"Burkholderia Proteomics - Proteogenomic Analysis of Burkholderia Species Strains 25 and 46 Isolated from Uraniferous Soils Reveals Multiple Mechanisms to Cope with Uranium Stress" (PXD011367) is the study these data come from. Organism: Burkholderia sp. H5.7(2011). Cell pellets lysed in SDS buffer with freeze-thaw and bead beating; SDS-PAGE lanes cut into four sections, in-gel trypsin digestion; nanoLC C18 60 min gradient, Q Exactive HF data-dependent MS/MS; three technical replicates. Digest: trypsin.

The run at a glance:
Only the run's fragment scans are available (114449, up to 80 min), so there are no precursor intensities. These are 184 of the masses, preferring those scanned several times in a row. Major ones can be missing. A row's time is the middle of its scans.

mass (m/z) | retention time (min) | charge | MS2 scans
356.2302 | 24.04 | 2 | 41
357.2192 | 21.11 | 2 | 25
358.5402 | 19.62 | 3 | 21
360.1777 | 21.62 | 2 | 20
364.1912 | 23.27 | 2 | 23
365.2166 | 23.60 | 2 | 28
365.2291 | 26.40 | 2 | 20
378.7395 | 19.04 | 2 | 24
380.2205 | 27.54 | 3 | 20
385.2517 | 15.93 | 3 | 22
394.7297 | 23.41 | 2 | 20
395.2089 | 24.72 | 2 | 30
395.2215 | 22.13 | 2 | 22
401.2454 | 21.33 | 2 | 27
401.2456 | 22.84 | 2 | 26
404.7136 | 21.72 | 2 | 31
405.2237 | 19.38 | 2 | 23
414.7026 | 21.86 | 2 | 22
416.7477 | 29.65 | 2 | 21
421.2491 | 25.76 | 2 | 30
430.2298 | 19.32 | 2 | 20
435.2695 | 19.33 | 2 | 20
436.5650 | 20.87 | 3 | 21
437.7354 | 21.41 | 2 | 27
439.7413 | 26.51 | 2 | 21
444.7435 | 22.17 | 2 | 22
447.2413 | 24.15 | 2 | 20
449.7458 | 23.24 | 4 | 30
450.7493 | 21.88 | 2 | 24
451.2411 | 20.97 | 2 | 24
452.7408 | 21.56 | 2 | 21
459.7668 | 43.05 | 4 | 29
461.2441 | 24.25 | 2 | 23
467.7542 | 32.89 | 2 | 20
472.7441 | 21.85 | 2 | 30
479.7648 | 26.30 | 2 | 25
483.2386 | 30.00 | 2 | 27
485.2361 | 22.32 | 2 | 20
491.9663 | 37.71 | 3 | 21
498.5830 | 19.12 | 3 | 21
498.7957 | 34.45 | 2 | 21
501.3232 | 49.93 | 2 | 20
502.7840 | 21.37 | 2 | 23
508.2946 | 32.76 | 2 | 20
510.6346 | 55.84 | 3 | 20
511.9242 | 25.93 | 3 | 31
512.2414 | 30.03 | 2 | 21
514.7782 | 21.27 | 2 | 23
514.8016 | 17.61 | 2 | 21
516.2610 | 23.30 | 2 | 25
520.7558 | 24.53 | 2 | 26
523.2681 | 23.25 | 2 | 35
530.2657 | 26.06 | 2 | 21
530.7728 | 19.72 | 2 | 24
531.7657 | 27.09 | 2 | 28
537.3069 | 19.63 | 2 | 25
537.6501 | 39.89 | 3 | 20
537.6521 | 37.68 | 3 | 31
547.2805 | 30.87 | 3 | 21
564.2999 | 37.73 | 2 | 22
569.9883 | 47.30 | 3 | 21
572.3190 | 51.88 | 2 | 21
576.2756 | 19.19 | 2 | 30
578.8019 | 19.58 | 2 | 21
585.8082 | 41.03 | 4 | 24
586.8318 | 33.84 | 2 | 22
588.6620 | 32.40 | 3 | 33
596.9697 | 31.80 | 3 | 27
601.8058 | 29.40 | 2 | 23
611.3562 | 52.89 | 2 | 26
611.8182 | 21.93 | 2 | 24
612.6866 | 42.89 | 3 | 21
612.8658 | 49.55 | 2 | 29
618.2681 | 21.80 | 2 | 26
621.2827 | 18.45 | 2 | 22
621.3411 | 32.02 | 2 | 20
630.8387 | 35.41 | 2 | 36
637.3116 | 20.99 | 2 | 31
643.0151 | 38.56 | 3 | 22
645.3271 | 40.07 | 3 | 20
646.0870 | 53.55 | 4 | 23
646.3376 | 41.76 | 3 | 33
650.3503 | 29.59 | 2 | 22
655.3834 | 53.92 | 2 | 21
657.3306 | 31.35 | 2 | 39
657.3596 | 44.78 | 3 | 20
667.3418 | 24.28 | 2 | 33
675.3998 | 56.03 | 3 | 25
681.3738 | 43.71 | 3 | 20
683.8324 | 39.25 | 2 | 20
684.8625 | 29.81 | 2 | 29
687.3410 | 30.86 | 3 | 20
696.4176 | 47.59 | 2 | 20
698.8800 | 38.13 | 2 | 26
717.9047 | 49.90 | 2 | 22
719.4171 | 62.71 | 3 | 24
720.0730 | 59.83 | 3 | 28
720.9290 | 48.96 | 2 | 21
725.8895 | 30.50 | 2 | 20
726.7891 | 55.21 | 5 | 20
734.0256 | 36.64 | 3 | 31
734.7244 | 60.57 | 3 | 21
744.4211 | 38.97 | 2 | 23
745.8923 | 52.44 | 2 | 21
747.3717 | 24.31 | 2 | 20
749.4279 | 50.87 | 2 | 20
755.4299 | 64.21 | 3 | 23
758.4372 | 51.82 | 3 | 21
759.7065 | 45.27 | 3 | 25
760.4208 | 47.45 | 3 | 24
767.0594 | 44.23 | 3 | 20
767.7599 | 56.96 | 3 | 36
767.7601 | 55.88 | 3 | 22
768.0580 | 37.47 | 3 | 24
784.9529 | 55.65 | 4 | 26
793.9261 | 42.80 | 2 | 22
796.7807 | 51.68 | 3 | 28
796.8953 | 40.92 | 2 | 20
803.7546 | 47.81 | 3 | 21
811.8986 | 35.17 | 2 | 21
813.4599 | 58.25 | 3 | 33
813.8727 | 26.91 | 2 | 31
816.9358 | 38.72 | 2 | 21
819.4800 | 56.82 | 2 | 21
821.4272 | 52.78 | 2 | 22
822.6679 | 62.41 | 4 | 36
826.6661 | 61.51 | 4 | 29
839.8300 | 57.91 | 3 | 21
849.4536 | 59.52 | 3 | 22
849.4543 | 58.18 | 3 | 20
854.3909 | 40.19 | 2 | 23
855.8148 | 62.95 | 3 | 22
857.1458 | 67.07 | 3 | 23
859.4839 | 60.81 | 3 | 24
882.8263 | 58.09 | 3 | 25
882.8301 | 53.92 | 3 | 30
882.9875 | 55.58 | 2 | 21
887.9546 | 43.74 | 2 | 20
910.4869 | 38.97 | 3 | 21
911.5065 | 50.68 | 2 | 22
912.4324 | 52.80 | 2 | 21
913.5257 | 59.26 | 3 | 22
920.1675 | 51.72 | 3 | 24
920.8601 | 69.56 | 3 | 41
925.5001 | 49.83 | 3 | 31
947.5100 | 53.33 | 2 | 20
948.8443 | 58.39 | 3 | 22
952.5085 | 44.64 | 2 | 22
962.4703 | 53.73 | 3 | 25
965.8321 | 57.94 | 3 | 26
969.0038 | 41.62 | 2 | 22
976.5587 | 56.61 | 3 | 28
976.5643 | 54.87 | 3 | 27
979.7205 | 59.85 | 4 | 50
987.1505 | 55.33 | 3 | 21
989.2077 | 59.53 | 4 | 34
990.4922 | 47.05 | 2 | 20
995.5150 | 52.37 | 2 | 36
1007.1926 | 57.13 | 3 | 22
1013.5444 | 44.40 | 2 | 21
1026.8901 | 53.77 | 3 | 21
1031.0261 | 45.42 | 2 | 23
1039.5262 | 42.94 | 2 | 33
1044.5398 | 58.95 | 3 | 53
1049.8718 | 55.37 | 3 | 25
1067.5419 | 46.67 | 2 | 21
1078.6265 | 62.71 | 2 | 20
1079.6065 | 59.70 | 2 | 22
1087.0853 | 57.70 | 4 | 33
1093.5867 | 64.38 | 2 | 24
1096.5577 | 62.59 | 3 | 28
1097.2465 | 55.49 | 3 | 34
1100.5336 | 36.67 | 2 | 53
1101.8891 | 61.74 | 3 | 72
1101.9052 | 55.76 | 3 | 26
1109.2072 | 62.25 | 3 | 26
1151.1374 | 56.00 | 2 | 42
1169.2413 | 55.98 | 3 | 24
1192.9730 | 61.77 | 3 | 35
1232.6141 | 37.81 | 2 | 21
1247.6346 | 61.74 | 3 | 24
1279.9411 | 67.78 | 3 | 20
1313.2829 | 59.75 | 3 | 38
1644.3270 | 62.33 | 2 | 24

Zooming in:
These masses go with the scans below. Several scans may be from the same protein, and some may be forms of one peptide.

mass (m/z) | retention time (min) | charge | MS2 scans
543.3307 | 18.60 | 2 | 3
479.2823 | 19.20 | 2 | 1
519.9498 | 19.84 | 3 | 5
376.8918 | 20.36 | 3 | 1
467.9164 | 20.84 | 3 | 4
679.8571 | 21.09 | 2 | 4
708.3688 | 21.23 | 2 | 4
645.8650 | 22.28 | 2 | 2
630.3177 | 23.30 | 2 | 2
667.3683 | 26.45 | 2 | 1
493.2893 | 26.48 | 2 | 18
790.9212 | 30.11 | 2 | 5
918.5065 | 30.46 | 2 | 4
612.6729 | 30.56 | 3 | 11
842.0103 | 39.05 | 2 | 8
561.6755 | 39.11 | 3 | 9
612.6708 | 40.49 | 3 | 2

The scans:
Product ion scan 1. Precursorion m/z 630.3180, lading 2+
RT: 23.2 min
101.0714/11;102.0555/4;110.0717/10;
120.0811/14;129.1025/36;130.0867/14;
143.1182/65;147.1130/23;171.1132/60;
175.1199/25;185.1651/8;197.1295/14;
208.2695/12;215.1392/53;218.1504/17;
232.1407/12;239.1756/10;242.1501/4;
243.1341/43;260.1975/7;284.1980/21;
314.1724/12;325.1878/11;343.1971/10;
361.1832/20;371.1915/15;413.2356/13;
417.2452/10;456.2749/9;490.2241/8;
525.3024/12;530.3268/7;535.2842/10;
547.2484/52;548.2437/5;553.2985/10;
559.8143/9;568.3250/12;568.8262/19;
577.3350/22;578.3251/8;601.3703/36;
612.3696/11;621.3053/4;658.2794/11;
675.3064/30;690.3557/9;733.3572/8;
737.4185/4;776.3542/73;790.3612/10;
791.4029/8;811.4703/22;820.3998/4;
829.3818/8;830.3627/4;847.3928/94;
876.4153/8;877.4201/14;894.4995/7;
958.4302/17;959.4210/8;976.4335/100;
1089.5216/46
Labelled peaks: 175.1199 (y1 +R), 361.1832 (y2 +E[Carbamidomethyl]), 490.2241 (y3 +E), 547.2484 (y4 +G), 675.3064 (y5 +Q), 776.3542 (y6 +T), 847.3928 (y7 +A), 976.4335 (y8 +E), 1089.5216 (y9 +I), 171.1132 (b2 +AV), 284.1980 (b3 +I), 413.2356 (b4 +E), 658.2794 (y5-NH3), 829.3818 (y7-H2O), 830.3627 (y7-NH3), 958.4302 (y8-H2O), 143.1182 (a2), 621.3053 (precursor-H2O²⁺), 215.1392 (int IE-CO), 243.1341 (int IE), 314.1724 (int IEA), 101.0714 (imm. Q), 102.0555 (imm. E)
Peptide: AVIEATQGEE[Carbamidomethyl]R [70%]

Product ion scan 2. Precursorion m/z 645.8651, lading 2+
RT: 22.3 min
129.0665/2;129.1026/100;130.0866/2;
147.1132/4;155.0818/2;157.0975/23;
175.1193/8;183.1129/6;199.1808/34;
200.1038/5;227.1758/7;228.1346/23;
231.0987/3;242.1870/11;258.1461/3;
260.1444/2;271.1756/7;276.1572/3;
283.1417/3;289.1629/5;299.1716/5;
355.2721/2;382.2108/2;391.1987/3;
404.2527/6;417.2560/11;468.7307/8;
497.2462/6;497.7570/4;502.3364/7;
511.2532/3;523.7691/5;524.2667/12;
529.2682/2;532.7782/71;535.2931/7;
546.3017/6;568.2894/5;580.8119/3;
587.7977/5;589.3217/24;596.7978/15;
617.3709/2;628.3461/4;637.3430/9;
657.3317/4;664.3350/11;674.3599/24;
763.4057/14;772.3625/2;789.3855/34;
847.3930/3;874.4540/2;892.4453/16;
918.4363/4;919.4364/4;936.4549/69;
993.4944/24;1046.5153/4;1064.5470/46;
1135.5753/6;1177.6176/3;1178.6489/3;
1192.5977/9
Labelled peaks: 175.1193 (y1 +R), 289.1629 (y2 +N), 417.2560 (y3 +K), 546.3017 (y4 +E), 674.3599 (y5 +Q), 789.3855 (y6 +D), 936.4549 (y7 +F), 468.7307 (y7²⁺), 1064.5470 (y8 +K), 532.7782 (y8²⁺), 589.3217 (y9²⁺ +L), 227.1758 (b2 +IL), 355.2721 (b3 +K), 502.3364 (b4 +F), 617.3709 (b5 +D), 529.2682 (y4-NH3), 657.3317 (y5-NH3), 772.3625 (y6-NH3), 918.4363 (y7-H2O), 919.4364 (y7-NH3), 523.7691 (y8-H2O²⁺), 524.2667 (y8-NH3²⁺), 580.8119 (y9-NH3²⁺), 199.1808 (a2), 637.3430 (precursor-NH3²⁺), 242.1870 (int LK), 258.1461 (int EK), 391.1987 (int KFD)
Peptide: ILKFDQEKNR [99%]

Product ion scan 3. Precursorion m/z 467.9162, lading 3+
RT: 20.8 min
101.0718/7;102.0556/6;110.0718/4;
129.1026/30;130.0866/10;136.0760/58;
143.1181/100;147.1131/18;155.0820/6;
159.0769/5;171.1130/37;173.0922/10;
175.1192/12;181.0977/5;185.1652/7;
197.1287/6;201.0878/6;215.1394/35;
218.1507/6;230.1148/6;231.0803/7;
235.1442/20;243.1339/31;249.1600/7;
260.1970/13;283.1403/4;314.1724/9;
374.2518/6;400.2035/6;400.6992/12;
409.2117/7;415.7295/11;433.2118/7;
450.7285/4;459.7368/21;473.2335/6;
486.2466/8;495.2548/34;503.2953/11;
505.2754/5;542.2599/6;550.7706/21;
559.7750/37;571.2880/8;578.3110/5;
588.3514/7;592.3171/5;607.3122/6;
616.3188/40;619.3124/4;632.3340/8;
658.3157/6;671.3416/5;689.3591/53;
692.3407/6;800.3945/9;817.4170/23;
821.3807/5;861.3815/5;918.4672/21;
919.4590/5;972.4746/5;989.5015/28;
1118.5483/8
Labelled peaks: 147.1131 (y1 +K), 218.1507 (y2 +A), 374.2518 (y3 +R), 503.2953 (y4 +E), 632.3340 (y5 +E), 689.3591 (y6 +G), 817.4170 (y7 +Q), 409.2117 (y7²⁺), 918.4672 (y8 +T), 459.7368 (y8²⁺), 989.5015 (y9 +A), 495.2548 (y9²⁺), 1118.5483 (y10 +E), 559.7750 (y10²⁺), 616.3188 (y11²⁺ +I), 171.1130 (b2 +AV), 129.1026 (y1-H2O), 130.0866 (y1-NH3), 800.3945 (y7-NH3), 400.2035 (y7-H2O²⁺), 400.6992 (y7-NH3²⁺), 450.7285 (y8-H2O²⁺), 972.4746 (y9-NH3), 486.2466 (y9-H2O²⁺), 550.7706 (y10-H2O²⁺), 607.3122 (y11-H2O²⁺), 619.3124 (b12-H2O²⁺), 143.1181 (a2), 155.0820 (int AT-H2O), 173.0922 (int AT), 201.0878 (int EA), 215.1394 (int IE-CO), 230.1148 (int TQ), 243.1339 (int IE), 314.1724 (int IEA), 101.0718 (imm. Q), 102.0556 (imm. E)
Peptide: AVIEATQGEERAK [99%]

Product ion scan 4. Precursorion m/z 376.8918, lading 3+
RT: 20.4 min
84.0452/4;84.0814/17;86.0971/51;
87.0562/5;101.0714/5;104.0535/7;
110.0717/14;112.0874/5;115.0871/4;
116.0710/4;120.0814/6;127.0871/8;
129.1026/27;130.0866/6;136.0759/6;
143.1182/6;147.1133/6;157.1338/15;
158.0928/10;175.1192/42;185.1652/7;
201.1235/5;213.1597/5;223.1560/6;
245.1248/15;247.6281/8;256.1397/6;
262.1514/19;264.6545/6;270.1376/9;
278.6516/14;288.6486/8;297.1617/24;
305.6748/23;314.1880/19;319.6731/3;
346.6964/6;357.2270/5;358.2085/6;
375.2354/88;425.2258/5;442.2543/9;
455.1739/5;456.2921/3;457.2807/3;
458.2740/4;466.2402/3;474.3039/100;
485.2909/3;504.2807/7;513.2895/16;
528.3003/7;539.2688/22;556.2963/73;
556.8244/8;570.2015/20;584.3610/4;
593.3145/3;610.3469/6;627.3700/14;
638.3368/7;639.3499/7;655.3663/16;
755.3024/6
Labelled peaks: 175.1192 (y1 +R), 262.1514 (y2 +S), 375.2354 (y3 +L), 474.3039 (y4 +V), 442.2543 (b3 +K[Carbamyl]RN), 556.2963 (b4 +N), 278.6516 (b4²⁺), 655.3663 (b5 +V), 158.0928 (y1-NH3), 245.1248 (y2-NH3), 357.2270 (y3-H2O), 358.2085 (y3-NH3), 456.2921 (y4-H2O), 457.2807 (y4-NH3), 425.2258 (b3-NH3), 539.2688 (b4-NH3), 270.1376 (b4-NH3²⁺), 638.3368 (b5-NH3), 319.6731 (b5-NH3²⁺), 528.3003 (a4), 627.3700 (a5), 185.1652 (int VL-CO), 201.1235 (int LS), 213.1597 (int VL), 86.0971 (imm. L/I), 87.0562 (imm. N), 112.0874 (imm. R-NH3)
Peptide: K[Carbamyl]RNNVVLSR [85%]; [Carbamyl]-KRNNVVLSR [5%]
The fragments leave the site open.

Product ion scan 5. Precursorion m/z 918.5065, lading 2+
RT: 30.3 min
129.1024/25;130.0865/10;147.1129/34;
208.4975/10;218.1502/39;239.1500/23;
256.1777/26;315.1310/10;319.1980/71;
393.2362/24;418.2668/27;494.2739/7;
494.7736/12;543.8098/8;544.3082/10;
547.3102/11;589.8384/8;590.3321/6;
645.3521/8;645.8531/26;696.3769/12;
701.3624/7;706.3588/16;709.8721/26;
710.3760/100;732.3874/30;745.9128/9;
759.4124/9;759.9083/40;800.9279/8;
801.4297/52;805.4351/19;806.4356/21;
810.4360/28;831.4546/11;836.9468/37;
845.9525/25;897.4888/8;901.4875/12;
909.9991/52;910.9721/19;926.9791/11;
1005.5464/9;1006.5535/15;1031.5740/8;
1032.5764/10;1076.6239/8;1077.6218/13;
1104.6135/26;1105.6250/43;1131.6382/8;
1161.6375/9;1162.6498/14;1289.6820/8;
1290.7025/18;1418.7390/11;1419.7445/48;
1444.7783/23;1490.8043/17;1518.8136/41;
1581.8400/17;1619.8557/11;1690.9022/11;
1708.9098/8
Labelled peaks: 147.1129 (y1 +K), 218.1502 (y2 +A), 319.1980 (y3 +T), 418.2668 (y4 +V), 547.3102 (y5 +E), 732.3874 (y7 +GQ), 831.4546 (y8 +V), 1031.5740 (y10 +LS), 256.1777 (b2 +VR), 393.2362 (b3 +H), 706.3588 (b6 +PSE), 805.4351 (b7 +V), 1005.5464 (b9 +LS), 1104.6135 (b10 +V), 1161.6375 (b11 +G), 1289.6820 (b12 +Q), 645.3521 (b12²⁺), 1418.7390 (b13 +E), 709.8721 (b13²⁺), 759.4124 (b14²⁺ +V), 129.1024 (y1-H2O), 130.0865 (y1-NH3), 239.1500 (b2-NH3), 901.4875 (b8-NH3), 494.2739 (b9-H2O²⁺), 543.8098 (b10-H2O²⁺), 701.3624 (b13-NH3²⁺), 800.9279 (b15-H2O²⁺), 836.9468 (b16-NH3²⁺), 1076.6239 (a10), 909.9991 (precursor-NH3²⁺), 315.1310 (int GQE), 544.3082 (b10-H2O²⁺ iso1), 1032.5764 (y10 iso1)
Peptide: VRHPSEVLSVGQEVTAK [99%]

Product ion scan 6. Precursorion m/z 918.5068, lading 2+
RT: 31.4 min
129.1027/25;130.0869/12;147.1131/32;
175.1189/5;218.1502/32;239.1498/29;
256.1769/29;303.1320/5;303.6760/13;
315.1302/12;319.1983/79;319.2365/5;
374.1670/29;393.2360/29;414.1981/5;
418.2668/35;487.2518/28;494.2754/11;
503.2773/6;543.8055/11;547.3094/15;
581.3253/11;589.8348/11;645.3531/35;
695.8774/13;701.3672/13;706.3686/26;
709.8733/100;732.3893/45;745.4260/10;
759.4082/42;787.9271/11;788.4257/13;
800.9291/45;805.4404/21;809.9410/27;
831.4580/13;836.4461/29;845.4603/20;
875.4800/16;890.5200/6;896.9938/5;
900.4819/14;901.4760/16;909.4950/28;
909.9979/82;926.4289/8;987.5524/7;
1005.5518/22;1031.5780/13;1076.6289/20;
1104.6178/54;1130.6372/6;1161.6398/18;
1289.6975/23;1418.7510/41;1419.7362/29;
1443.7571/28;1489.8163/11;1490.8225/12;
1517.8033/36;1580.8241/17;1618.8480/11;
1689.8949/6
Same precursor as scan 5. Shared peaks include scan 5's y1, y2, y3, y4, y5, y7, y8 and y10.
Labelled peaks: 147.1131 (y1 +K), 218.1502 (y2 +A), 319.1983 (y3 +T), 418.2668 (y4 +V), 547.3094 (y5 +E), 732.3893 (y7 +GQ), 831.4580 (y8 +V), 1031.5780 (y10 +LS), 1130.6372 (y11 +V), 1580.8241 (y15), 256.1769 (b2 +VR), 393.2360 (b3 +H), 706.3686 (b6 +PSE), 805.4404 (b7 +V), 1005.5518 (b9 +LS), 503.2773 (b9²⁺), 1104.6178 (b10 +V), 1161.6398 (b11 +G), 581.3253 (b11²⁺), 1289.6975 (b12 +Q), 645.3531 (b12²⁺), 1418.7510 (b13 +E), 709.8733 (b13²⁺), 1517.8033 (b14 +V), 759.4082 (b14²⁺), 1618.8480 (b15 +T), 1689.8949 (b16 +A), 129.1027 (y1-H2O), 130.0869 (y1-NH3), 900.4819 (y9-H2O), 239.1498 (b2-NH3), 494.2754 (b9-H2O²⁺), 543.8055 (b10-H2O²⁺), 701.3672 (b13-NH3²⁺), 800.9291 (b15-H2O²⁺), 836.4461 (b16-H2O²⁺), 1076.6289 (a10), 1489.8163 (a14), 909.4950 (precursor-H2O²⁺), 909.9979 (precursor-NH3²⁺), 315.1302 (int GQE), 414.1981 (int VGQE), 1490.8225 (a14 iso1)
Peptide: VRHPSEVLSVGQEVTAK [99%]

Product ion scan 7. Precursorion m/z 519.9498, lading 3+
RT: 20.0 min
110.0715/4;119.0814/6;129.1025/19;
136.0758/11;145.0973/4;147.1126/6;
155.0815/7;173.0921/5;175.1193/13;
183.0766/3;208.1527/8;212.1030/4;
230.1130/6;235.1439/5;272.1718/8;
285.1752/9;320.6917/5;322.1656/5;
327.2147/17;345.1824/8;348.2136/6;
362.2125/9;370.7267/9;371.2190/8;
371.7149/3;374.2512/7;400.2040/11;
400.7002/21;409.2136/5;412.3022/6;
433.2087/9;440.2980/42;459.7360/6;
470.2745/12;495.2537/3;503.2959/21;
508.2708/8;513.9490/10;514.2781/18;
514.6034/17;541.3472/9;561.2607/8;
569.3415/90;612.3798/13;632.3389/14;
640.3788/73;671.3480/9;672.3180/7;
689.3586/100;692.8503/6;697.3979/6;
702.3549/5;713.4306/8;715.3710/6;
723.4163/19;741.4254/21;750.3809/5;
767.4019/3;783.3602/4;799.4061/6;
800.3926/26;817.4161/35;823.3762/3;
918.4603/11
Compared with scan 3, the neutral mass is about 156.10 Da heavier. The peaks in common include scan 3's y4, y5, y6, y7, y7²⁺, y8, y8²⁺ and y9²⁺. Moved by the same mass: that scan's b2 to 327.2147 (b3 here).
Labelled peaks: 147.1126 (y1 +K), 374.2512 (y3 +RA), 503.2959 (y4 +E), 632.3389 (y5 +E), 689.3586 (y6 +G), 345.1824 (y6²⁺), 817.4161 (y7 +Q), 409.2136 (y7²⁺), 918.4603 (y8 +T), 459.7360 (y8²⁺), 495.2537 (y9²⁺ +A), 327.2147 (b3 +RAV), 440.2980 (b4 +I), 569.3415 (b5 +E), 285.1752 (b5²⁺), 640.3788 (b6 +A), 320.6917 (b6²⁺), 741.4254 (b7 +T), 371.2190 (b7²⁺), 129.1025 (y1-H2O), 671.3480 (y6-H2O), 799.4061 (y7-H2O), 800.3926 (y7-NH3), 400.2040 (y7-H2O²⁺), 400.7002 (y7-NH3²⁺), 692.8503 (y13-NH3²⁺), 723.4163 (b7-H2O), 362.2125 (b7-H2O²⁺), 412.3022 (a4), 541.3472 (a5), 612.3798 (a6), 713.4306 (a7), 513.9490 (precursor-H2O³⁺), 514.2781 (precursor-NH3³⁺), 145.0973 (int AT-CO), 155.0815 (int AT-H2O), 173.0921 (int AT), 212.1030 (int TQ-H2O), 230.1130 (int TQ)
Peptide: RAVIEATQGEERAK [99%]

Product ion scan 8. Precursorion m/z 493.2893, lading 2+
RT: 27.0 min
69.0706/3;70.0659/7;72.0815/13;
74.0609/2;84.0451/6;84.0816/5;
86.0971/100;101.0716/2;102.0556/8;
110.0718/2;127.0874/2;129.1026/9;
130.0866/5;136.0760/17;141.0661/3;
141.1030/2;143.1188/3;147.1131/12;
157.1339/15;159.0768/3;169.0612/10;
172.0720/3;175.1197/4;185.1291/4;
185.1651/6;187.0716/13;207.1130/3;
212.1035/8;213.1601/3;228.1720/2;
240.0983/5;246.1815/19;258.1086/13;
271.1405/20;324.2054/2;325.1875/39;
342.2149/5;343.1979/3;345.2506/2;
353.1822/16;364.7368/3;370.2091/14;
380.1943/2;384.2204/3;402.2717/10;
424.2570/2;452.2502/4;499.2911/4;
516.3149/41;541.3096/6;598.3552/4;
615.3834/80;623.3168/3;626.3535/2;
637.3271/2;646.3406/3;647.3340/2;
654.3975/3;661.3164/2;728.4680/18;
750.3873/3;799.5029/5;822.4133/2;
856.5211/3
Labelled peaks: 147.1131 (y1 +K), 246.1815 (y2 +V), 345.2506 (y3 +V), 402.2717 (y4 +G), 516.3149 (y5 +N), 615.3834 (y6 +V), 728.4680 (y7 +I), 364.7368 (y7²⁺), 799.5029 (y8 +A), 856.5211 (y9 +G), 187.0716 (b2 +EG), 258.1086 (b3 +A), 129.1026 (y1-H2O), 130.0866 (y1-NH3), 228.1720 (y2-H2O), 499.2911 (y5-NH3), 598.3552 (y6-NH3), 169.0612 (b2-H2O), 240.0983 (b3-H2O), 353.1822 (b4-H2O), 452.2502 (b5-H2O), 623.3168 (b7-H2O), 102.0556 (a1), 159.0768 (a2), 157.1339 (int AI-CO), 172.0720 (int NG), 185.1291 (int AI), 185.1651 (int IV-CO), 213.1601 (int IV), 271.1405 (int VNG), 370.2091 (int VNGV), 72.0815 (imm. V), 84.0451 (imm. E-H2O), 84.0816 (imm. K-NH3), 86.0971 (imm. L/I)
Peptide: EGAIVNGVVK [99%]

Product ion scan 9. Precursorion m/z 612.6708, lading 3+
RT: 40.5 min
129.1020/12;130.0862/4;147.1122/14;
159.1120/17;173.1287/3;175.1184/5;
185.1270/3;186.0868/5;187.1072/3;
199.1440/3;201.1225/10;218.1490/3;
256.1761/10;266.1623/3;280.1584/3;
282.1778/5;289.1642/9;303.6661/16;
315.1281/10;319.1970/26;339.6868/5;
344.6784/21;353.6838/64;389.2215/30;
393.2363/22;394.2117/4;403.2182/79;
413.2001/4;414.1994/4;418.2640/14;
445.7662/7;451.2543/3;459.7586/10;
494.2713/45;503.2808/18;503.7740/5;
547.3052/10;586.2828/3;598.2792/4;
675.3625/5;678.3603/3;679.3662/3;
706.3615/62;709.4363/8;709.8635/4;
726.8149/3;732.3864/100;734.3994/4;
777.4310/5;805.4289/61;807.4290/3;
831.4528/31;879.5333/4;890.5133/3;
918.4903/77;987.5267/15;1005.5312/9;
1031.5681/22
The same neutral mass as scan 5, at another charge, but 10 min later. Shared peaks include that scan's y1, y2, y3, y4, y5, y7, y8 and y10.
Labelled peaks: 147.1122 (y1 +K), 218.1490 (y2 +A), 319.1970 (y3 +T), 418.2640 (y4 +V), 547.3052 (y5 +E), 675.3625 (y6 +Q), 732.3864 (y7 +G), 831.4528 (y8 +V), 918.4903 (y9 +S), 1031.5681 (y10 +L), 256.1761 (b2 +VR), 393.2363 (b3 +H), 289.1642 (b5²⁺ +PS), 706.3615 (b6 +E), 353.6838 (b6²⁺), 805.4289 (b7 +V), 403.2182 (b7²⁺), 459.7586 (b8²⁺ +L), 503.2808 (b9²⁺ +S), 709.8635 (b13²⁺), 129.1020 (y1-H2O), 130.0862 (y1-NH3), 201.1225 (y2-NH3), 280.1584 (b5-H2O²⁺), 344.6784 (b6-H2O²⁺), 394.2117 (b7-H2O²⁺), 987.5267 (b9-H2O), 494.2713 (b9-H2O²⁺), 777.4310 (a7), 159.1120 (int SV-CO), 186.0868 (int GQ), 187.1072 (int SV), 315.1281 (int GQE), 413.2001 (int PSEV), 414.1994 (int VGQE)
Peptide: VRHPSEVLSVGQEVTAK [99%]

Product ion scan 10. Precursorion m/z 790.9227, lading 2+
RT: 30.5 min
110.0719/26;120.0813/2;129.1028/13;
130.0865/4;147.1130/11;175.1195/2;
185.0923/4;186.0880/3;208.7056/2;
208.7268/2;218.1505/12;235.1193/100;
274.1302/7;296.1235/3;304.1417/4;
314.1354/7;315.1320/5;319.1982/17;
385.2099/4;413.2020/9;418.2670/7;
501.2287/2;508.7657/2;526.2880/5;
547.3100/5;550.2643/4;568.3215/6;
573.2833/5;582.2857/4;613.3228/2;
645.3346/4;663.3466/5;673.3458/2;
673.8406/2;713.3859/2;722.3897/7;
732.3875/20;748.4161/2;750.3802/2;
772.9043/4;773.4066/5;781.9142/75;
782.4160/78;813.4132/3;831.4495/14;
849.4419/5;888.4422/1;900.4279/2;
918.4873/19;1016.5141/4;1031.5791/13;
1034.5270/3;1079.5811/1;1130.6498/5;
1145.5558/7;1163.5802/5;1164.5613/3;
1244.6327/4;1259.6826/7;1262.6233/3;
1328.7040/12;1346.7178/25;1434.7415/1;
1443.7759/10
Against scan 9, the neutral mass is about 255.16 Da lighter. The peaks in common include that scan's y2, y3, y4, y5, y7, y8, y9 and y10. Shifted by that mass, divided by the ion's charge: that scan's b7 to 550.2643 (b5 here), b13²⁺ to 582.2857 (b11²⁺ here).
Labelled peaks: 147.1130 (y1 +K), 218.1505 (y2 +A), 319.1982 (y3 +T), 418.2670 (y4 +V), 547.3100 (y5 +E), 732.3875 (y7 +GQ), 831.4495 (y8 +V), 918.4873 (y9 +S), 1031.5791 (y10 +L), 1130.6498 (y11 +V), 1259.6826 (y12 +E), 1346.7178 (y13 +S), 1443.7759 (y14 +P), 722.3897 (y14²⁺), 235.1193 (b2 +HP), 550.2643 (b5 +SEV), 663.3466 (b6 +L), 750.3802 (b7 +S), 849.4419 (b8 +V), 1034.5270 (b10 +GQ), 1163.5802 (b11 +E), 582.2857 (b11²⁺), 1262.6233 (b12 +V), 1434.7415 (b14 +TA), 129.1028 (y1-H2O), 130.0865 (y1-NH3), 1328.7040 (y13-H2O), 713.3859 (y14-H2O²⁺), 304.1417 (b3-H2O), 645.3346 (b6-H2O), 1016.5141 (b10-H2O), 508.7657 (b10-H2O²⁺), 1145.5558 (b11-H2O), 573.2833 (b11-H2O²⁺), 1244.6327 (b12-H2O), 673.3458 (b13-H2O²⁺), 673.8406 (b13-NH3²⁺), 781.9142 (precursor-H2O²⁺), 782.4160 (precursor-NH3²⁺), 185.0923 (int PS), 186.0880 (int GQ), 296.1235 (int PSE-H2O), 314.1354 (int PSE), 315.1320 (int GQE), 413.2020 (int PSEV), 526.2880 (int PSEVL), 613.3228 (int PSEVLS), 110.0719 (imm. H)
Peptide: HPSEVLSVGQEVTAK [99%]

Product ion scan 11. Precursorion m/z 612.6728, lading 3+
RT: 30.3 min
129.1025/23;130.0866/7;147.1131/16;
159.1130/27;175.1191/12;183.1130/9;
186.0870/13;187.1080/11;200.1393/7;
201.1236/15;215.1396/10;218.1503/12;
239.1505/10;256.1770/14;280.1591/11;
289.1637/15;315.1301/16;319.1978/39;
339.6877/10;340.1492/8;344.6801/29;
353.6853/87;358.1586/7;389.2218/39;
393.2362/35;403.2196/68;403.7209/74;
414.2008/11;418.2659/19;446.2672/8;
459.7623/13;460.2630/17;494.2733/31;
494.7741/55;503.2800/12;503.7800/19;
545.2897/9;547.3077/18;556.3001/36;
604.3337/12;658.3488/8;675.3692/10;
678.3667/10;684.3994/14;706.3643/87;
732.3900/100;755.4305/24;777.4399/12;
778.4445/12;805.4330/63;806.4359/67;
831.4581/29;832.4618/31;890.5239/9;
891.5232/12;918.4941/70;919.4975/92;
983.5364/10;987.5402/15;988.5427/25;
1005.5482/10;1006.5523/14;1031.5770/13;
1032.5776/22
The same neutral mass as scan 5, in a different charge state and at about the same time. Shared peaks include that scan's y1, y2, y3, y4, y5, y7, y8 and y10.
Labelled peaks: 147.1131 (y1 +K), 218.1503 (y2 +A), 319.1978 (y3 +T), 418.2659 (y4 +V), 547.3077 (y5 +E), 675.3692 (y6 +Q), 732.3900 (y7 +G), 831.4581 (y8 +V), 918.4941 (y9 +S), 1031.5770 (y10 +L), 256.1770 (b2 +VR), 393.2362 (b3 +H), 289.1637 (b5²⁺ +PS), 706.3643 (b6 +E), 353.6853 (b6²⁺), 805.4330 (b7 +V), 403.2196 (b7²⁺), 459.7623 (b8²⁺ +L), 1005.5482 (b9 +S), 503.2800 (b9²⁺), 129.1025 (y1-H2O), 130.0866 (y1-NH3), 200.1393 (y2-H2O), 201.1236 (y2-NH3), 239.1505 (b2-NH3), 280.1591 (b5-H2O²⁺), 344.6801 (b6-H2O²⁺), 987.5402 (b9-H2O), 494.2733 (b9-H2O²⁺), 678.3667 (a6), 777.4399 (a7), 159.1130 (int SV-CO), 186.0870 (int GQ), 187.1080 (int SV), 315.1301 (int GQE), 414.2008 (int VGQE)
Peptide: VRHPSEVLSVGQEVTAK [99%]

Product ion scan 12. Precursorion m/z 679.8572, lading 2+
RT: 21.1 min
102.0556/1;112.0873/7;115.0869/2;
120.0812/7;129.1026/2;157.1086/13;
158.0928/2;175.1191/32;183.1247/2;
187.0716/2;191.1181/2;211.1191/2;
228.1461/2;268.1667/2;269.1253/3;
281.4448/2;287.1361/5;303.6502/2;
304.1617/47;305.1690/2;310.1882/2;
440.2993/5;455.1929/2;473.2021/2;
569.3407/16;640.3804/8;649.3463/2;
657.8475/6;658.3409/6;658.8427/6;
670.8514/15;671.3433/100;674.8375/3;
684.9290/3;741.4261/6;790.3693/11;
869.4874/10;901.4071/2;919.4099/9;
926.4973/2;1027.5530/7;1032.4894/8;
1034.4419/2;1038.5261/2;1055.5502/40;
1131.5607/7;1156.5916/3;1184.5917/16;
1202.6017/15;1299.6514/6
Against scan 7, the neutral mass is about 199.13 Da lighter. Recurring here: scan 7's b4, b5, b6 and b7. Shifted by that mass: that scan's y3 to 175.1191 (y1 here), y4 to 304.1617 (y2 here).
Labelled peaks: 175.1191 (y1 +R), 304.1617 (y2 +E), 790.3693 (y7), 919.4099 (y8 +E), 1032.4894 (y9 +I), 1131.5607 (y10 +V), 1202.6017 (y11 +A), 228.1461 (b2 +RA), 440.2993 (b4 +VI), 569.3407 (b5 +E), 640.3804 (b6 +A), 741.4261 (b7 +T), 869.4874 (b8 +Q), 926.4973 (b9 +G), 1055.5502 (b10 +E), 1184.5917 (b11 +E), 157.1086 (y1-H2O), 158.0928 (y1-NH3), 287.1361 (y2-NH3), 473.2021 (y4-NH3), 901.4071 (y8-H2O), 211.1191 (b2-NH3), 310.1882 (b3-NH3), 1038.5261 (b10-NH3), 1027.5530 (a10), 1156.5916 (a11), 670.8514 (precursor-H2O²⁺), 671.3433 (precursor-NH3²⁺), 187.0716 (int GE), 102.0556 (imm. E), 112.0873 (imm. R-NH3)
Peptide: RAVIEATQGEER [99%]

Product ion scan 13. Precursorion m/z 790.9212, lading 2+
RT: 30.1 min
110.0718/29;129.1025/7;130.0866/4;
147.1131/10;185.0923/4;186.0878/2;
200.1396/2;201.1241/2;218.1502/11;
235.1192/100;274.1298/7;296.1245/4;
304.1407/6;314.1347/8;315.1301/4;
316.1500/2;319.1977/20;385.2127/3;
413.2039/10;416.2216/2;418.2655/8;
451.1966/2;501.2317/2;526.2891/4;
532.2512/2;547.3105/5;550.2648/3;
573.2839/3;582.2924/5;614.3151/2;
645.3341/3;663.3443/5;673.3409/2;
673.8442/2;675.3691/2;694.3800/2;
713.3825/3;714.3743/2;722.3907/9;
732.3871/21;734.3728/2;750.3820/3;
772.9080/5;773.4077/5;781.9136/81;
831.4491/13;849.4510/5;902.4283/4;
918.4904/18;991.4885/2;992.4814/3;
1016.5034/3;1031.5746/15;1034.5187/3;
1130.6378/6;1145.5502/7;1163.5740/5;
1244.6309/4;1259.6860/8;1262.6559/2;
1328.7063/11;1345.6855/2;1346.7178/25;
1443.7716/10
Same precursor as scan 10 and at about the same time. Recurring here: that scan's y8, y9, y10, y11, y12, y13, y14 and y14²⁺.
Labelled peaks: 147.1131 (y1 +K), 218.1502 (y2 +A), 319.1977 (y3 +T), 418.2655 (y4 +V), 547.3105 (y5 +E), 675.3691 (y6 +Q), 732.3871 (y7 +G), 831.4491 (y8 +V), 918.4904 (y9 +S), 1031.5746 (y10 +L), 1130.6378 (y11 +V), 1259.6860 (y12 +E), 1346.7178 (y13 +S), 1443.7716 (y14 +P), 722.3907 (y14²⁺), 235.1192 (b2 +HP), 451.1966 (b4 +SE), 550.2648 (b5 +V), 663.3443 (b6 +L), 750.3820 (b7 +S), 849.4510 (b8 +V), 1034.5187 (b10 +GQ), 1163.5740 (b11 +E), 582.2924 (b11²⁺), 1262.6559 (b12 +V), 129.1025 (y1-H2O), 130.0866 (y1-NH3), 200.1396 (y2-H2O), 201.1241 (y2-NH3), 714.3743 (y7-H2O), 1328.7063 (y13-H2O), 713.3825 (y14-H2O²⁺), 304.1407 (b3-H2O), 532.2512 (b5-H2O), 645.3341 (b6-H2O), 416.2216 (b8-H2O²⁺), 1016.5034 (b10-H2O), 1145.5502 (b11-H2O), 573.2839 (b11-H2O²⁺), 1244.6309 (b12-H2O), 1345.6855 (b13-H2O), 673.3409 (b13-H2O²⁺), 673.8442 (b13-NH3²⁺), 781.9136 (precursor-H2O²⁺), 185.0923 (int PS), 186.0878 (int GQ), 296.1245 (int PSE-H2O), 314.1347 (int PSE), 315.1301 (int GQE), 316.1500 (int SEV), 413.2039 (int PSEV), 526.2891 (int PSEVL), 110.0718 (imm. H)
Peptide: HPSEVLSVGQEVTAK [99%]

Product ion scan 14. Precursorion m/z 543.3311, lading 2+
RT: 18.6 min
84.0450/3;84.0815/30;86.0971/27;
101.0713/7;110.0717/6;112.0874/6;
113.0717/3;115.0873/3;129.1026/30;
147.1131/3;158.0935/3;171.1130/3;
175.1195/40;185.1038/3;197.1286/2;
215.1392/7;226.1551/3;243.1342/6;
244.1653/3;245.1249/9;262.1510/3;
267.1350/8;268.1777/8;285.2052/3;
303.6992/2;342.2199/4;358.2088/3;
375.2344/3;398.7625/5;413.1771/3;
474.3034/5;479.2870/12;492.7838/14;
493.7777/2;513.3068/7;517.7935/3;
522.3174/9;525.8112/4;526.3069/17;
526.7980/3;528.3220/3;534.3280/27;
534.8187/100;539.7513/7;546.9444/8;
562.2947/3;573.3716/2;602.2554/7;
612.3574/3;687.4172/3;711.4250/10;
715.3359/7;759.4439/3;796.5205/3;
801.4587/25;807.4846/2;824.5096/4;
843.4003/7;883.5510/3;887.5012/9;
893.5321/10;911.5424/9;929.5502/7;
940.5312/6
Relative to scan 4, this peptide measures about 43.01 Da lighter. Shared peaks include that scan's y1, y2, y3 and y4. Moved by the same mass: that scan's b5 to 612.3574.
Labelled peaks: 175.1195 (y1 +R), 262.1510 (y2 +S), 375.2344 (y3 +L), 474.3034 (y4 +V), 573.3716 (y5 +V), 687.4172 (y6 +N), 801.4587 (y7 +N), 479.2870 (y8²⁺ +R), 285.2052 (b2 +KR), 612.3574 (b5 +NNV), 711.4250 (b6 +V), 824.5096 (b7 +L), 911.5424 (b8 +S), 158.0935 (y1-NH3), 245.1249 (y2-NH3), 358.2088 (y3-NH3), 940.5312 (y8-NH3), 268.1777 (b2-NH3), 807.4846 (b7-NH3), 893.5321 (b8-H2O), 796.5205 (a7), 883.5510 (a8), 534.3280 (precursor-H2O²⁺), 534.8187 (precursor-NH3²⁺), 84.0815 (imm. K-NH3), 86.0971 (imm. L/I), 112.0874 (imm. R-NH3)
Peptide: KRNNVVLSR [99%]

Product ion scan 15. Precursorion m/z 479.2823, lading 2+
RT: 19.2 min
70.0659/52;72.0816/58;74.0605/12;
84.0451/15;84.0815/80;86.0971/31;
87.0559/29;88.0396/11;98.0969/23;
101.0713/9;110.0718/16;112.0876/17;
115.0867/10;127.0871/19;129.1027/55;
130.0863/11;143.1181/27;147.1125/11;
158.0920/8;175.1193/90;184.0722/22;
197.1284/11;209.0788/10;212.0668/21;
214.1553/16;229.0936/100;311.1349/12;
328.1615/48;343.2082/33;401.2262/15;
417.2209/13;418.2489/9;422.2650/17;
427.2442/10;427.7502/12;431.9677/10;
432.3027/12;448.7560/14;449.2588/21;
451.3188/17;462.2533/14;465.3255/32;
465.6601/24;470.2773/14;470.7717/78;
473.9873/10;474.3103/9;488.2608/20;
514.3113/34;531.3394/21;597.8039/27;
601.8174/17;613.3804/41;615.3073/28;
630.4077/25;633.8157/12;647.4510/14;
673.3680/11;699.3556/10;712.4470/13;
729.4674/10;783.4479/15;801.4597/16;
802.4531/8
Labelled peaks: 175.1193 (y1 +R), 418.2489 (y3 +SR), 531.3394 (y4 +L), 630.4077 (y5 +V), 729.4674 (y6 +V), 422.2650 (y7²⁺ +N), 229.0936 (b2 +NN), 328.1615 (b3 +V), 783.4479 (b7), 158.0920 (y1-NH3), 401.2262 (y3-NH3), 514.3113 (y4-NH3), 613.3804 (y5-NH3), 712.4470 (y6-NH3), 212.0668 (b2-NH3), 311.1349 (b3-NH3), 87.0559 (a1), 470.2773 (precursor-H2O²⁺), 470.7717 (precursor-NH3²⁺), 72.0816 (imm. V), 86.0971 (imm. L/I), 112.0876 (imm. R-NH3)
Peptide: NNVVLSRR [95%]

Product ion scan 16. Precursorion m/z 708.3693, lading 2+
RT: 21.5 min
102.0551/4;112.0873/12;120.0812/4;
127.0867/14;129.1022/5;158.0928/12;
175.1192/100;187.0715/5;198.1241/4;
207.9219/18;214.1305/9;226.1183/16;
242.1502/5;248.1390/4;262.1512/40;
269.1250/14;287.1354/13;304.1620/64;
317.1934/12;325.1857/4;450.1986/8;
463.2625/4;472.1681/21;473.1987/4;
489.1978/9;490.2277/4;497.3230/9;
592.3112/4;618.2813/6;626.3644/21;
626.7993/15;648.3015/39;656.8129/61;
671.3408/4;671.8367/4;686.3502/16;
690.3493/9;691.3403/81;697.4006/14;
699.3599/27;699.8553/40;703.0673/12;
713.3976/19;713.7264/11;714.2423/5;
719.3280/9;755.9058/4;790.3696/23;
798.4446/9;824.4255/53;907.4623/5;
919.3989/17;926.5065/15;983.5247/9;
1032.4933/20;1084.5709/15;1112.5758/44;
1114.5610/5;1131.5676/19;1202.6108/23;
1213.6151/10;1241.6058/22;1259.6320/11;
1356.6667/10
Relative to scan 12, the neutral mass is about 57.02 Da heavier. The peaks in common include scan 12's y1, y2, y7, y8, y9, y10 and y11. Shifted by that mass: scan 12's b4 to 497.3230, b5 to 626.3644, b6 to 697.4006, b7 to 798.4446, b8 to 926.5065.
Labelled peaks: 175.1192 (y1 +R), 304.1620 (y2 +E), 490.2277 (y4 +GE), 618.2813 (y5 +Q), 719.3280 (y6 +T), 790.3696 (y7 +A), 919.3989 (y8 +E), 1032.4933 (y9 +I), 1131.5676 (y10 +V), 1202.6108 (y11 +A), 214.1305 (b1 +[Carbamidomethyl]-R), 497.3230 (b4 +AVI), 626.3644 (b5 +E), 697.4006 (b6 +A), 798.4446 (b7 +T), 926.5065 (b8 +Q), 983.5247 (b9 +G), 1112.5758 (b10 +E), 1241.6058 (b11 +E), 158.0928 (y1-NH3), 287.1354 (y2-NH3), 473.1987 (y4-NH3), 1084.5709 (a10), 1213.6151 (a11), 699.3599 (precursor-H2O²⁺), 699.8553 (precursor-NH3²⁺), 187.0715 (int GE), 102.0551 (imm. E), 112.0873 (imm. R-NH3)
Peptide: [Carbamidomethyl]-RAVIEATQGEER [85%]

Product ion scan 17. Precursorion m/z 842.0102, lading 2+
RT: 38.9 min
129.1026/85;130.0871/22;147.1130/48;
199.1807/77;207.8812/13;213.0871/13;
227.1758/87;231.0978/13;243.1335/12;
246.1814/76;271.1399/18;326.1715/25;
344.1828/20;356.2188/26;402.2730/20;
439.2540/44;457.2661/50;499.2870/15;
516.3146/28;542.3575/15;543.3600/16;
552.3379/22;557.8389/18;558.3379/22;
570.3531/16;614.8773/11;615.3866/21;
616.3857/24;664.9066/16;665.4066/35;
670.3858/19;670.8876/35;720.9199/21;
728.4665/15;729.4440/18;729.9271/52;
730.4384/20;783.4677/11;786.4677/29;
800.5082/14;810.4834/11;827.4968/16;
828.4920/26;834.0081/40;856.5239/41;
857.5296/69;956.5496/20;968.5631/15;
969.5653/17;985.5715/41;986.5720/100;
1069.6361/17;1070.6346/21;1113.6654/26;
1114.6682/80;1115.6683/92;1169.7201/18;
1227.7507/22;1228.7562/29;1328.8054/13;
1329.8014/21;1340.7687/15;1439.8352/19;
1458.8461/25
Relative to scan 8, this peptide measures about 697.44 Da heavier. The peaks in common include scan 8's y1, y2, y4, y5, y6, y7 and y9.
Labelled peaks: 147.1130 (y1 +K), 246.1814 (y2 +V), 402.2730 (y4 +GV), 516.3146 (y5 +N), 615.3866 (y6 +V), 728.4665 (y7 +I), 856.5239 (y9 +GA), 985.5715 (y10 +E), 1113.6654 (y11 +K), 227.1758 (b2 +LL), 356.2188 (b3 +E), 457.2661 (b4 +T), 570.3531 (b5 +L), 827.4968 (b7 +KE), 129.1026 (y1-H2O), 130.0871 (y1-NH3), 499.2870 (y5-NH3), 439.2540 (b4-H2O), 552.3379 (b5-H2O), 199.1807 (a2), 542.3575 (a5), 271.1399 (int VNG), 326.1715 (int LET-H2O), 344.1828 (int LET)
Peptide: LLETLKEGAIVNGVVK [99%]

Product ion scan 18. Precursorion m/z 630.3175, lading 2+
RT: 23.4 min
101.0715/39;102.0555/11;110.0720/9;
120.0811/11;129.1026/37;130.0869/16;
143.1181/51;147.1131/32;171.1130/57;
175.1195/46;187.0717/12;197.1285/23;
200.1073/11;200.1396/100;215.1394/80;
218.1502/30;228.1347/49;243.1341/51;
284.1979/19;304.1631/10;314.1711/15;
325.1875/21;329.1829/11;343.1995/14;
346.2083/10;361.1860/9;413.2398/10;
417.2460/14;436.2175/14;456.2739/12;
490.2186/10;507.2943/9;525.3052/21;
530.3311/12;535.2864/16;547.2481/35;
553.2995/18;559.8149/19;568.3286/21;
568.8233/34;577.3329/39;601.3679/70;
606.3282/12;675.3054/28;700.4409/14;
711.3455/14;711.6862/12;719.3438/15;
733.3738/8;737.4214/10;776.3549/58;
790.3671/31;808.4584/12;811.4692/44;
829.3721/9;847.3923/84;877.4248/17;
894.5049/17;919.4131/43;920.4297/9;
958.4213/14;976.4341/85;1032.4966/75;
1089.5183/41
Labelled peaks: 175.1195 (y1 +R), 304.1631 (y2 +E), 547.2481 (y4 +GE[Carbamidomethyl]), 675.3054 (y5 +Q), 776.3549 (y6 +T), 847.3923 (y7 +A), 976.4341 (y8 +E), 1089.5183 (y9 +I), 171.1130 (b2 +AV), 284.1979 (b3 +I), 413.2398 (b4 +E), 958.4213 (y8-H2O), 143.1181 (a2), 314.1711 (int IEA), 101.0715 (imm. Q), 102.0555 (imm. E)
Peptide: AVIEATQGE[Carbamidomethyl]ER [45%]; AVIEATQGEE[Carbamidomethyl]R [30%]
The fragments leave the site open.

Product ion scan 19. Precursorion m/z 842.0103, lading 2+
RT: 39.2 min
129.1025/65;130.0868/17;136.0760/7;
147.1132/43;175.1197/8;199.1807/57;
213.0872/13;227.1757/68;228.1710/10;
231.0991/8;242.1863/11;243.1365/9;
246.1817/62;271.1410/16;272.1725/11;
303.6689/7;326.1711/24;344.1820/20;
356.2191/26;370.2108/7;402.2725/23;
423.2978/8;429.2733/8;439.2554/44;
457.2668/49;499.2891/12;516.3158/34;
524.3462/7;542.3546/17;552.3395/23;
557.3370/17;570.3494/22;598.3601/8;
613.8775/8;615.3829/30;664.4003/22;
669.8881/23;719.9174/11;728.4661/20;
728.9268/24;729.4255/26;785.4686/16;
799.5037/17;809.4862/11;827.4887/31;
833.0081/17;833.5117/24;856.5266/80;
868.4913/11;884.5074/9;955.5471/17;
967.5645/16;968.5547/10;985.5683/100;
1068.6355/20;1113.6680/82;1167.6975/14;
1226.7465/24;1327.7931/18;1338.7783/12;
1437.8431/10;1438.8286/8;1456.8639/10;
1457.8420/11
Same precursor as scan 17 and at about the same time. The peaks in common include scan 17's y2, y4, y5, y6, y7, y9, y10 and y11.
Labelled peaks: 147.1132 (y1 +K), 246.1817 (y2 +V), 402.2725 (y4 +GV), 516.3158 (y5 +N), 615.3829 (y6 +V), 728.4661 (y7 +I), 799.5037 (y8 +A), 856.5266 (y9 +G), 985.5683 (y10 +E), 1113.6680 (y11 +K), 557.3370 (y11²⁺), 1226.7465 (y12 +L), 613.8775 (y12²⁺), 1327.7931 (y13 +T), 664.4003 (y13²⁺), 728.9268 (y14²⁺ +E), 785.4686 (y15²⁺ +L), 227.1757 (b2 +LL), 356.2191 (b3 +E), 457.2668 (b4 +T), 570.3494 (b5 +L), 827.4887 (b7 +KE), 884.5074 (b8 +G), 955.5471 (b9 +A), 1068.6355 (b10 +I), 1167.6975 (b11 +V), 1338.7783 (b13 +NG), 669.8881 (b13²⁺), 1437.8431 (b14 +V), 129.1025 (y1-H2O), 130.0868 (y1-NH3), 228.1710 (y2-H2O), 499.2891 (y5-NH3), 598.3601 (y6-NH3), 967.5645 (y10-H2O), 968.5547 (y10-NH3), 1438.8286 (y14-H2O), 719.9174 (y14-H2O²⁺), 439.2554 (b4-H2O), 552.3395 (b5-H2O), 809.4862 (b7-H2O), 199.1807 (a2), 429.2733 (a4), 542.3546 (a5), 833.0081 (precursor-H2O²⁺), 213.0872 (int ET-H2O), 231.0991 (int ET), 242.1863 (int LK), 243.1365 (int LE), 271.1410 (int VNG), 326.1711 (int LET-H2O), 344.1820 (int LET), 370.2108 (int VNGV), 729.4255 (y14²⁺ iso1), 833.5117 (precursor-H2O²⁺ iso1)
Peptide: LLETLKEGAIVNGVVK [99%]

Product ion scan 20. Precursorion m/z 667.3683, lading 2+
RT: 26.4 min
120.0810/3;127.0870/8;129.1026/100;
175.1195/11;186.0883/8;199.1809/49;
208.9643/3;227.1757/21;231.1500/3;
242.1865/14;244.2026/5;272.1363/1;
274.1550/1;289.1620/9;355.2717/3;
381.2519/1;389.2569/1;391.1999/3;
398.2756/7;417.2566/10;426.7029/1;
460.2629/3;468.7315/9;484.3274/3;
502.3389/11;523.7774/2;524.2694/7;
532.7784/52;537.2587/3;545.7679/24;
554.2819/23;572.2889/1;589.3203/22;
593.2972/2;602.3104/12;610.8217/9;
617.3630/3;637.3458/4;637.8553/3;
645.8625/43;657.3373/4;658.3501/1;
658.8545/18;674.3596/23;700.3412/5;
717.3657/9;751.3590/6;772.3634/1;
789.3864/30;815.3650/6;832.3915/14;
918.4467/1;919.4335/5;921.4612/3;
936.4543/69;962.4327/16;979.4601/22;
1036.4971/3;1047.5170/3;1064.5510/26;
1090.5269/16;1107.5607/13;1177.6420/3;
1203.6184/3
Compared with scan 2, the neutral mass is about 43.01 Da heavier. Recurring here: that scan's b2, y1, y2, y3, y5, y6, y7 and y7²⁺. Moved by the same mass, divided by the ion's charge: that scan's b3 to 398.2756, y8 to 1107.5607, y8²⁺ to 554.2819, y9²⁺ to 610.8217.
Labelled peaks: 175.1195 (y1 +R), 289.1620 (y2 +N), 417.2566 (y3 +K), 674.3596 (y5 +QE), 789.3864 (y6 +D), 936.4543 (y7 +F), 468.7315 (y7²⁺), 1107.5607 (y8 +K[Carbamyl]), 554.2819 (y8²⁺), 610.8217 (y9²⁺ +L), 227.1757 (b2 +IL), 398.2756 (b3 +K[Carbamyl]), 272.1363 (y2-NH3), 657.3373 (y5-NH3), 772.3634 (y6-NH3), 918.4467 (y7-H2O), 919.4335 (y7-NH3), 1090.5269 (y8-NH3), 545.7679 (y8-NH3²⁺), 1203.6184 (y9-NH3), 602.3104 (y9-NH3²⁺), 381.2519 (b3-NH3), 199.1809 (a2), 658.8545 (precursor-NH3²⁺), 120.0810 (imm. F)
Peptide: ILK[Carbamyl]FDQEKNR [75%]; ILKFDQEK[Carbamyl]NR [10%]
The fragments leave the site open.

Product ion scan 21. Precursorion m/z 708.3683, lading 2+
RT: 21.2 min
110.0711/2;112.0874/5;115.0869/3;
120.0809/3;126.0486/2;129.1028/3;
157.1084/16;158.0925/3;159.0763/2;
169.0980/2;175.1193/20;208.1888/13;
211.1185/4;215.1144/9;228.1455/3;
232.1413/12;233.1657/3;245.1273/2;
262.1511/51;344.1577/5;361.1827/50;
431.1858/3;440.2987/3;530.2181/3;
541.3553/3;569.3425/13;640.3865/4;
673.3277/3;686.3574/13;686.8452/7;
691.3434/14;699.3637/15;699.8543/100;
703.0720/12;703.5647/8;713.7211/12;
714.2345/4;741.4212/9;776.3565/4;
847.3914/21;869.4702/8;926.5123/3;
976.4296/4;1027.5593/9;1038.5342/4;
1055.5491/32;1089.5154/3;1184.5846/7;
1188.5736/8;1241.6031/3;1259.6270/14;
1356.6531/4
Against scan 12, this peptide measures about 57.02 Da heavier. Recurring here: that scan's b4, b5, b6, b7, b8, b9, b10 and y1. Moved by the same mass: scan 12's b11 to 1241.6031, y2 to 361.1827, y7 to 847.3914, y8 to 976.4296, y9 to 1089.5154.
Labelled peaks: 175.1193 (y1 +R), 361.1827 (y2 +E[Carbamidomethyl]), 776.3565 (y6), 847.3914 (y7 +A), 976.4296 (y8 +E), 1089.5154 (y9 +I), 1188.5736 (y10 +V), 1259.6270 (y11 +A), 228.1455 (b2 +RA), 440.2987 (b4 +VI), 569.3425 (b5 +E), 640.3865 (b6 +A), 741.4212 (b7 +T), 869.4702 (b8 +Q), 926.5123 (b9 +G), 1055.5491 (b10 +E), 1241.6031 (b11 +E[Carbamidomethyl]), 157.1084 (y1-H2O), 158.0925 (y1-NH3), 344.1577 (y2-NH3), 530.2181 (y4-NH3), 211.1185 (b2-NH3), 1038.5342 (b10-NH3), 1027.5593 (a10), 699.3637 (precursor-H2O²⁺), 699.8543 (precursor-NH3²⁺), 112.0874 (imm. R-NH3)
Peptide: RAVIEATQGEE[Carbamidomethyl]R [70%]

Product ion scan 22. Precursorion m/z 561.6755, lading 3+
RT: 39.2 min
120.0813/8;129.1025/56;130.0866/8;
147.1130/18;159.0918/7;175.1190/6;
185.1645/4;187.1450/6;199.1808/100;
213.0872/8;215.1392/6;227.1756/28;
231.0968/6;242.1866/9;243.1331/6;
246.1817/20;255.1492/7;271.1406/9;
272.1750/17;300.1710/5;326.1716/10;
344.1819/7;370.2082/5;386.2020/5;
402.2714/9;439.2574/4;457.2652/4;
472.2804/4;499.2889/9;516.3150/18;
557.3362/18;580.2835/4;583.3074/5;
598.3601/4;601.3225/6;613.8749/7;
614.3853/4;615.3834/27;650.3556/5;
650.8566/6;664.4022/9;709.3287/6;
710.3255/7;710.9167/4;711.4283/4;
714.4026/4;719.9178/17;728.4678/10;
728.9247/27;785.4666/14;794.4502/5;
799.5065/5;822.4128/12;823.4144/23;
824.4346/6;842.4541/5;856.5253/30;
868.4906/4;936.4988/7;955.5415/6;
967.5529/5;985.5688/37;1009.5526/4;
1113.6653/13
Same neutral mass as scan 17, in a different charge state and at about the same time. Recurring here: that scan's y2, y4, y5, y6, y7, y9, y10 and y11.
Labelled peaks: 147.1130 (y1 +K), 246.1817 (y2 +V), 402.2714 (y4 +GV), 516.3150 (y5 +N), 615.3834 (y6 +V), 728.4678 (y7 +I), 799.5065 (y8 +A), 856.5253 (y9 +G), 985.5688 (y10 +E), 1113.6653 (y11 +K), 557.3362 (y11²⁺), 613.8749 (y12²⁺ +L), 664.4022 (y13²⁺ +T), 728.9247 (y14²⁺ +E), 785.4666 (y15²⁺ +L), 227.1756 (b2 +LL), 457.2652 (b4 +ET), 955.5415 (b9), 129.1025 (y1-H2O), 130.0866 (y1-NH3), 499.2889 (y5-NH3), 598.3601 (y6-NH3), 967.5529 (y10-H2O), 719.9178 (y14-H2O²⁺), 439.2574 (b4-H2O), 199.1808 (a2), 187.1450 (int TL-CO), 213.0872 (int ET-H2O), 215.1392 (int TL), 231.0968 (int ET), 242.1866 (int LK), 243.1331 (int LE), 271.1406 (int VNG), 326.1716 (int LET-H2O), 344.1819 (int LET), 370.2082 (int VNGV), 386.2020 (int KEGA), 472.2804 (int ETLK)
Peptide: LLETLKEGAIVNGVVK [99%]

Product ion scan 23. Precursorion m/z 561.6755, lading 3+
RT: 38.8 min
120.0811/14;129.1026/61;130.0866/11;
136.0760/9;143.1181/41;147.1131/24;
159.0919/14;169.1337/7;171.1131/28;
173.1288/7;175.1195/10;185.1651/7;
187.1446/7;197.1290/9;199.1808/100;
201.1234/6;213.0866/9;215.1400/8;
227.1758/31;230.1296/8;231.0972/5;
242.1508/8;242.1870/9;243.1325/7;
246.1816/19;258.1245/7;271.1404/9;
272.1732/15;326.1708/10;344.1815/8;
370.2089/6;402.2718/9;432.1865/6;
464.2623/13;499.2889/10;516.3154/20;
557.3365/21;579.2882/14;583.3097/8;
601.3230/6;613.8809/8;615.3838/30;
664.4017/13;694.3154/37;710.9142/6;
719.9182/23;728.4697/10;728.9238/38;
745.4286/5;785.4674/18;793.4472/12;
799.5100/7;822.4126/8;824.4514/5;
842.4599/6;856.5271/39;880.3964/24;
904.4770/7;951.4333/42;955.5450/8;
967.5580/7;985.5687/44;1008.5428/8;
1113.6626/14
The same precursor as scan 22 and at about the same time. Recurring here: that scan's y9, y10, y11, y11²⁺, y12²⁺, y13²⁺, y14²⁺ and y15²⁺.
Labelled peaks: 147.1131 (y1 +K), 246.1816 (y2 +V), 173.1288 (y3²⁺ +V), 402.2718 (y4 +G), 516.3154 (y5 +N), 615.3838 (y6 +V), 728.4697 (y7 +I), 799.5100 (y8 +A), 856.5271 (y9 +G), 985.5687 (y10 +E), 1113.6626 (y11 +K), 557.3365 (y11²⁺), 613.8809 (y12²⁺ +L), 664.4017 (y13²⁺ +T), 728.9238 (y14²⁺ +E), 785.4674 (y15²⁺ +L), 227.1758 (b2 +LL), 955.5450 (b9), 129.1026 (y1-H2O), 130.0866 (y1-NH3), 499.2889 (y5-NH3), 967.5580 (y10-H2O), 719.9182 (y14-H2O²⁺), 710.9142 (b14-NH3²⁺), 199.1808 (a2), 187.1446 (int TL-CO), 197.1290 (int TL-H2O), 213.0866 (int ET-H2O), 215.1400 (int TL), 231.0972 (int ET), 242.1508 (int GAI), 242.1870 (int LK), 243.1325 (int LE), 271.1404 (int VNG), 326.1708 (int LET-H2O), 344.1815 (int LET), 370.2089 (int VNGV)
Peptide: LLETLKEGAIVNGVVK [99%]

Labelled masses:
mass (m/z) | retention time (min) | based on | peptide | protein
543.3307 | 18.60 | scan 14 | KRNNVVLSR | 30S ribosomal protein S1 (A0A2S8IN63)
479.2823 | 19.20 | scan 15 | NNVVLSRR | 30S ribosomal protein S1 (A0A2S8IN63)
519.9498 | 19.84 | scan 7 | RAVIEATQGEERAK | 30S ribosomal protein S1 (A0A2S8IN63)
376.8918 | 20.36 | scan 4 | K[Carbamyl]RNNVVLSR (site uncertain) | 30S ribosomal protein S1 (A0A2S8IN63)
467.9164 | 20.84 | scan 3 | AVIEATQGEERAK | 30S ribosomal protein S1 (A0A2S8IN63)
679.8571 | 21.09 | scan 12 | RAVIEATQGEER | 30S ribosomal protein S1 (A0A2S8IN63)
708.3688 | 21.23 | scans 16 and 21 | [Carbamidomethyl]-RAVIEATQGEER | 30S ribosomal protein S1 (A0A2S8IN63)
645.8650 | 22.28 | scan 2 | ILKFDQEKNR | 30S ribosomal protein S1 (A0A2S8IN63)
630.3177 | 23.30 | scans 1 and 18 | AVIEATQGEE[Carbamidomethyl]R (uncertain) | 30S ribosomal protein S1 (A0A2S8IN63), if the peptide is right
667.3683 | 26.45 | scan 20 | ILK[Carbamyl]FDQEKNR (site uncertain) | 30S ribosomal protein S1 (A0A2S8IN63)
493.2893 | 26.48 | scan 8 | EGAIVNGVVK | 30S ribosomal protein S1 (A0A2S8IN63)
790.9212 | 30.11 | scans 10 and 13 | HPSEVLSVGQEVTAK | 30S ribosomal protein S1 (A0A2S8IN63)
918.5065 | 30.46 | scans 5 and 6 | VRHPSEVLSVGQEVTAK | 30S ribosomal protein S1 (A0A2S8IN63)
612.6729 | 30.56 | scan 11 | VRHPSEVLSVGQEVTAK | 30S ribosomal protein S1 (A0A2S8IN63)
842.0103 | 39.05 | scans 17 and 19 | LLETLKEGAIVNGVVK | 30S ribosomal protein S1 (A0A2S8IN63)
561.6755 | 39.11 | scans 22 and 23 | LLETLKEGAIVNGVVK | 30S ribosomal protein S1 (A0A2S8IN63)
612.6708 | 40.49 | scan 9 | VRHPSEVLSVGQEVTAK | 30S ribosomal protein S1 (A0A2S8IN63)

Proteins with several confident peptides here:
- Scans 2, 3, 4, 5, 6, 7, 8, 9, 10, 11, 12, 13, 14, 15, 16, 17, 19, 20, 22 and 23: 10 peptides of 30S ribosomal protein S1 (C5615_20705, A0A2S8IN63, Burkholderia cepacia). These scans cover residues 171-209 and 237-263 of its 570 residues. Scans 1, 18 and 21 may belong here too.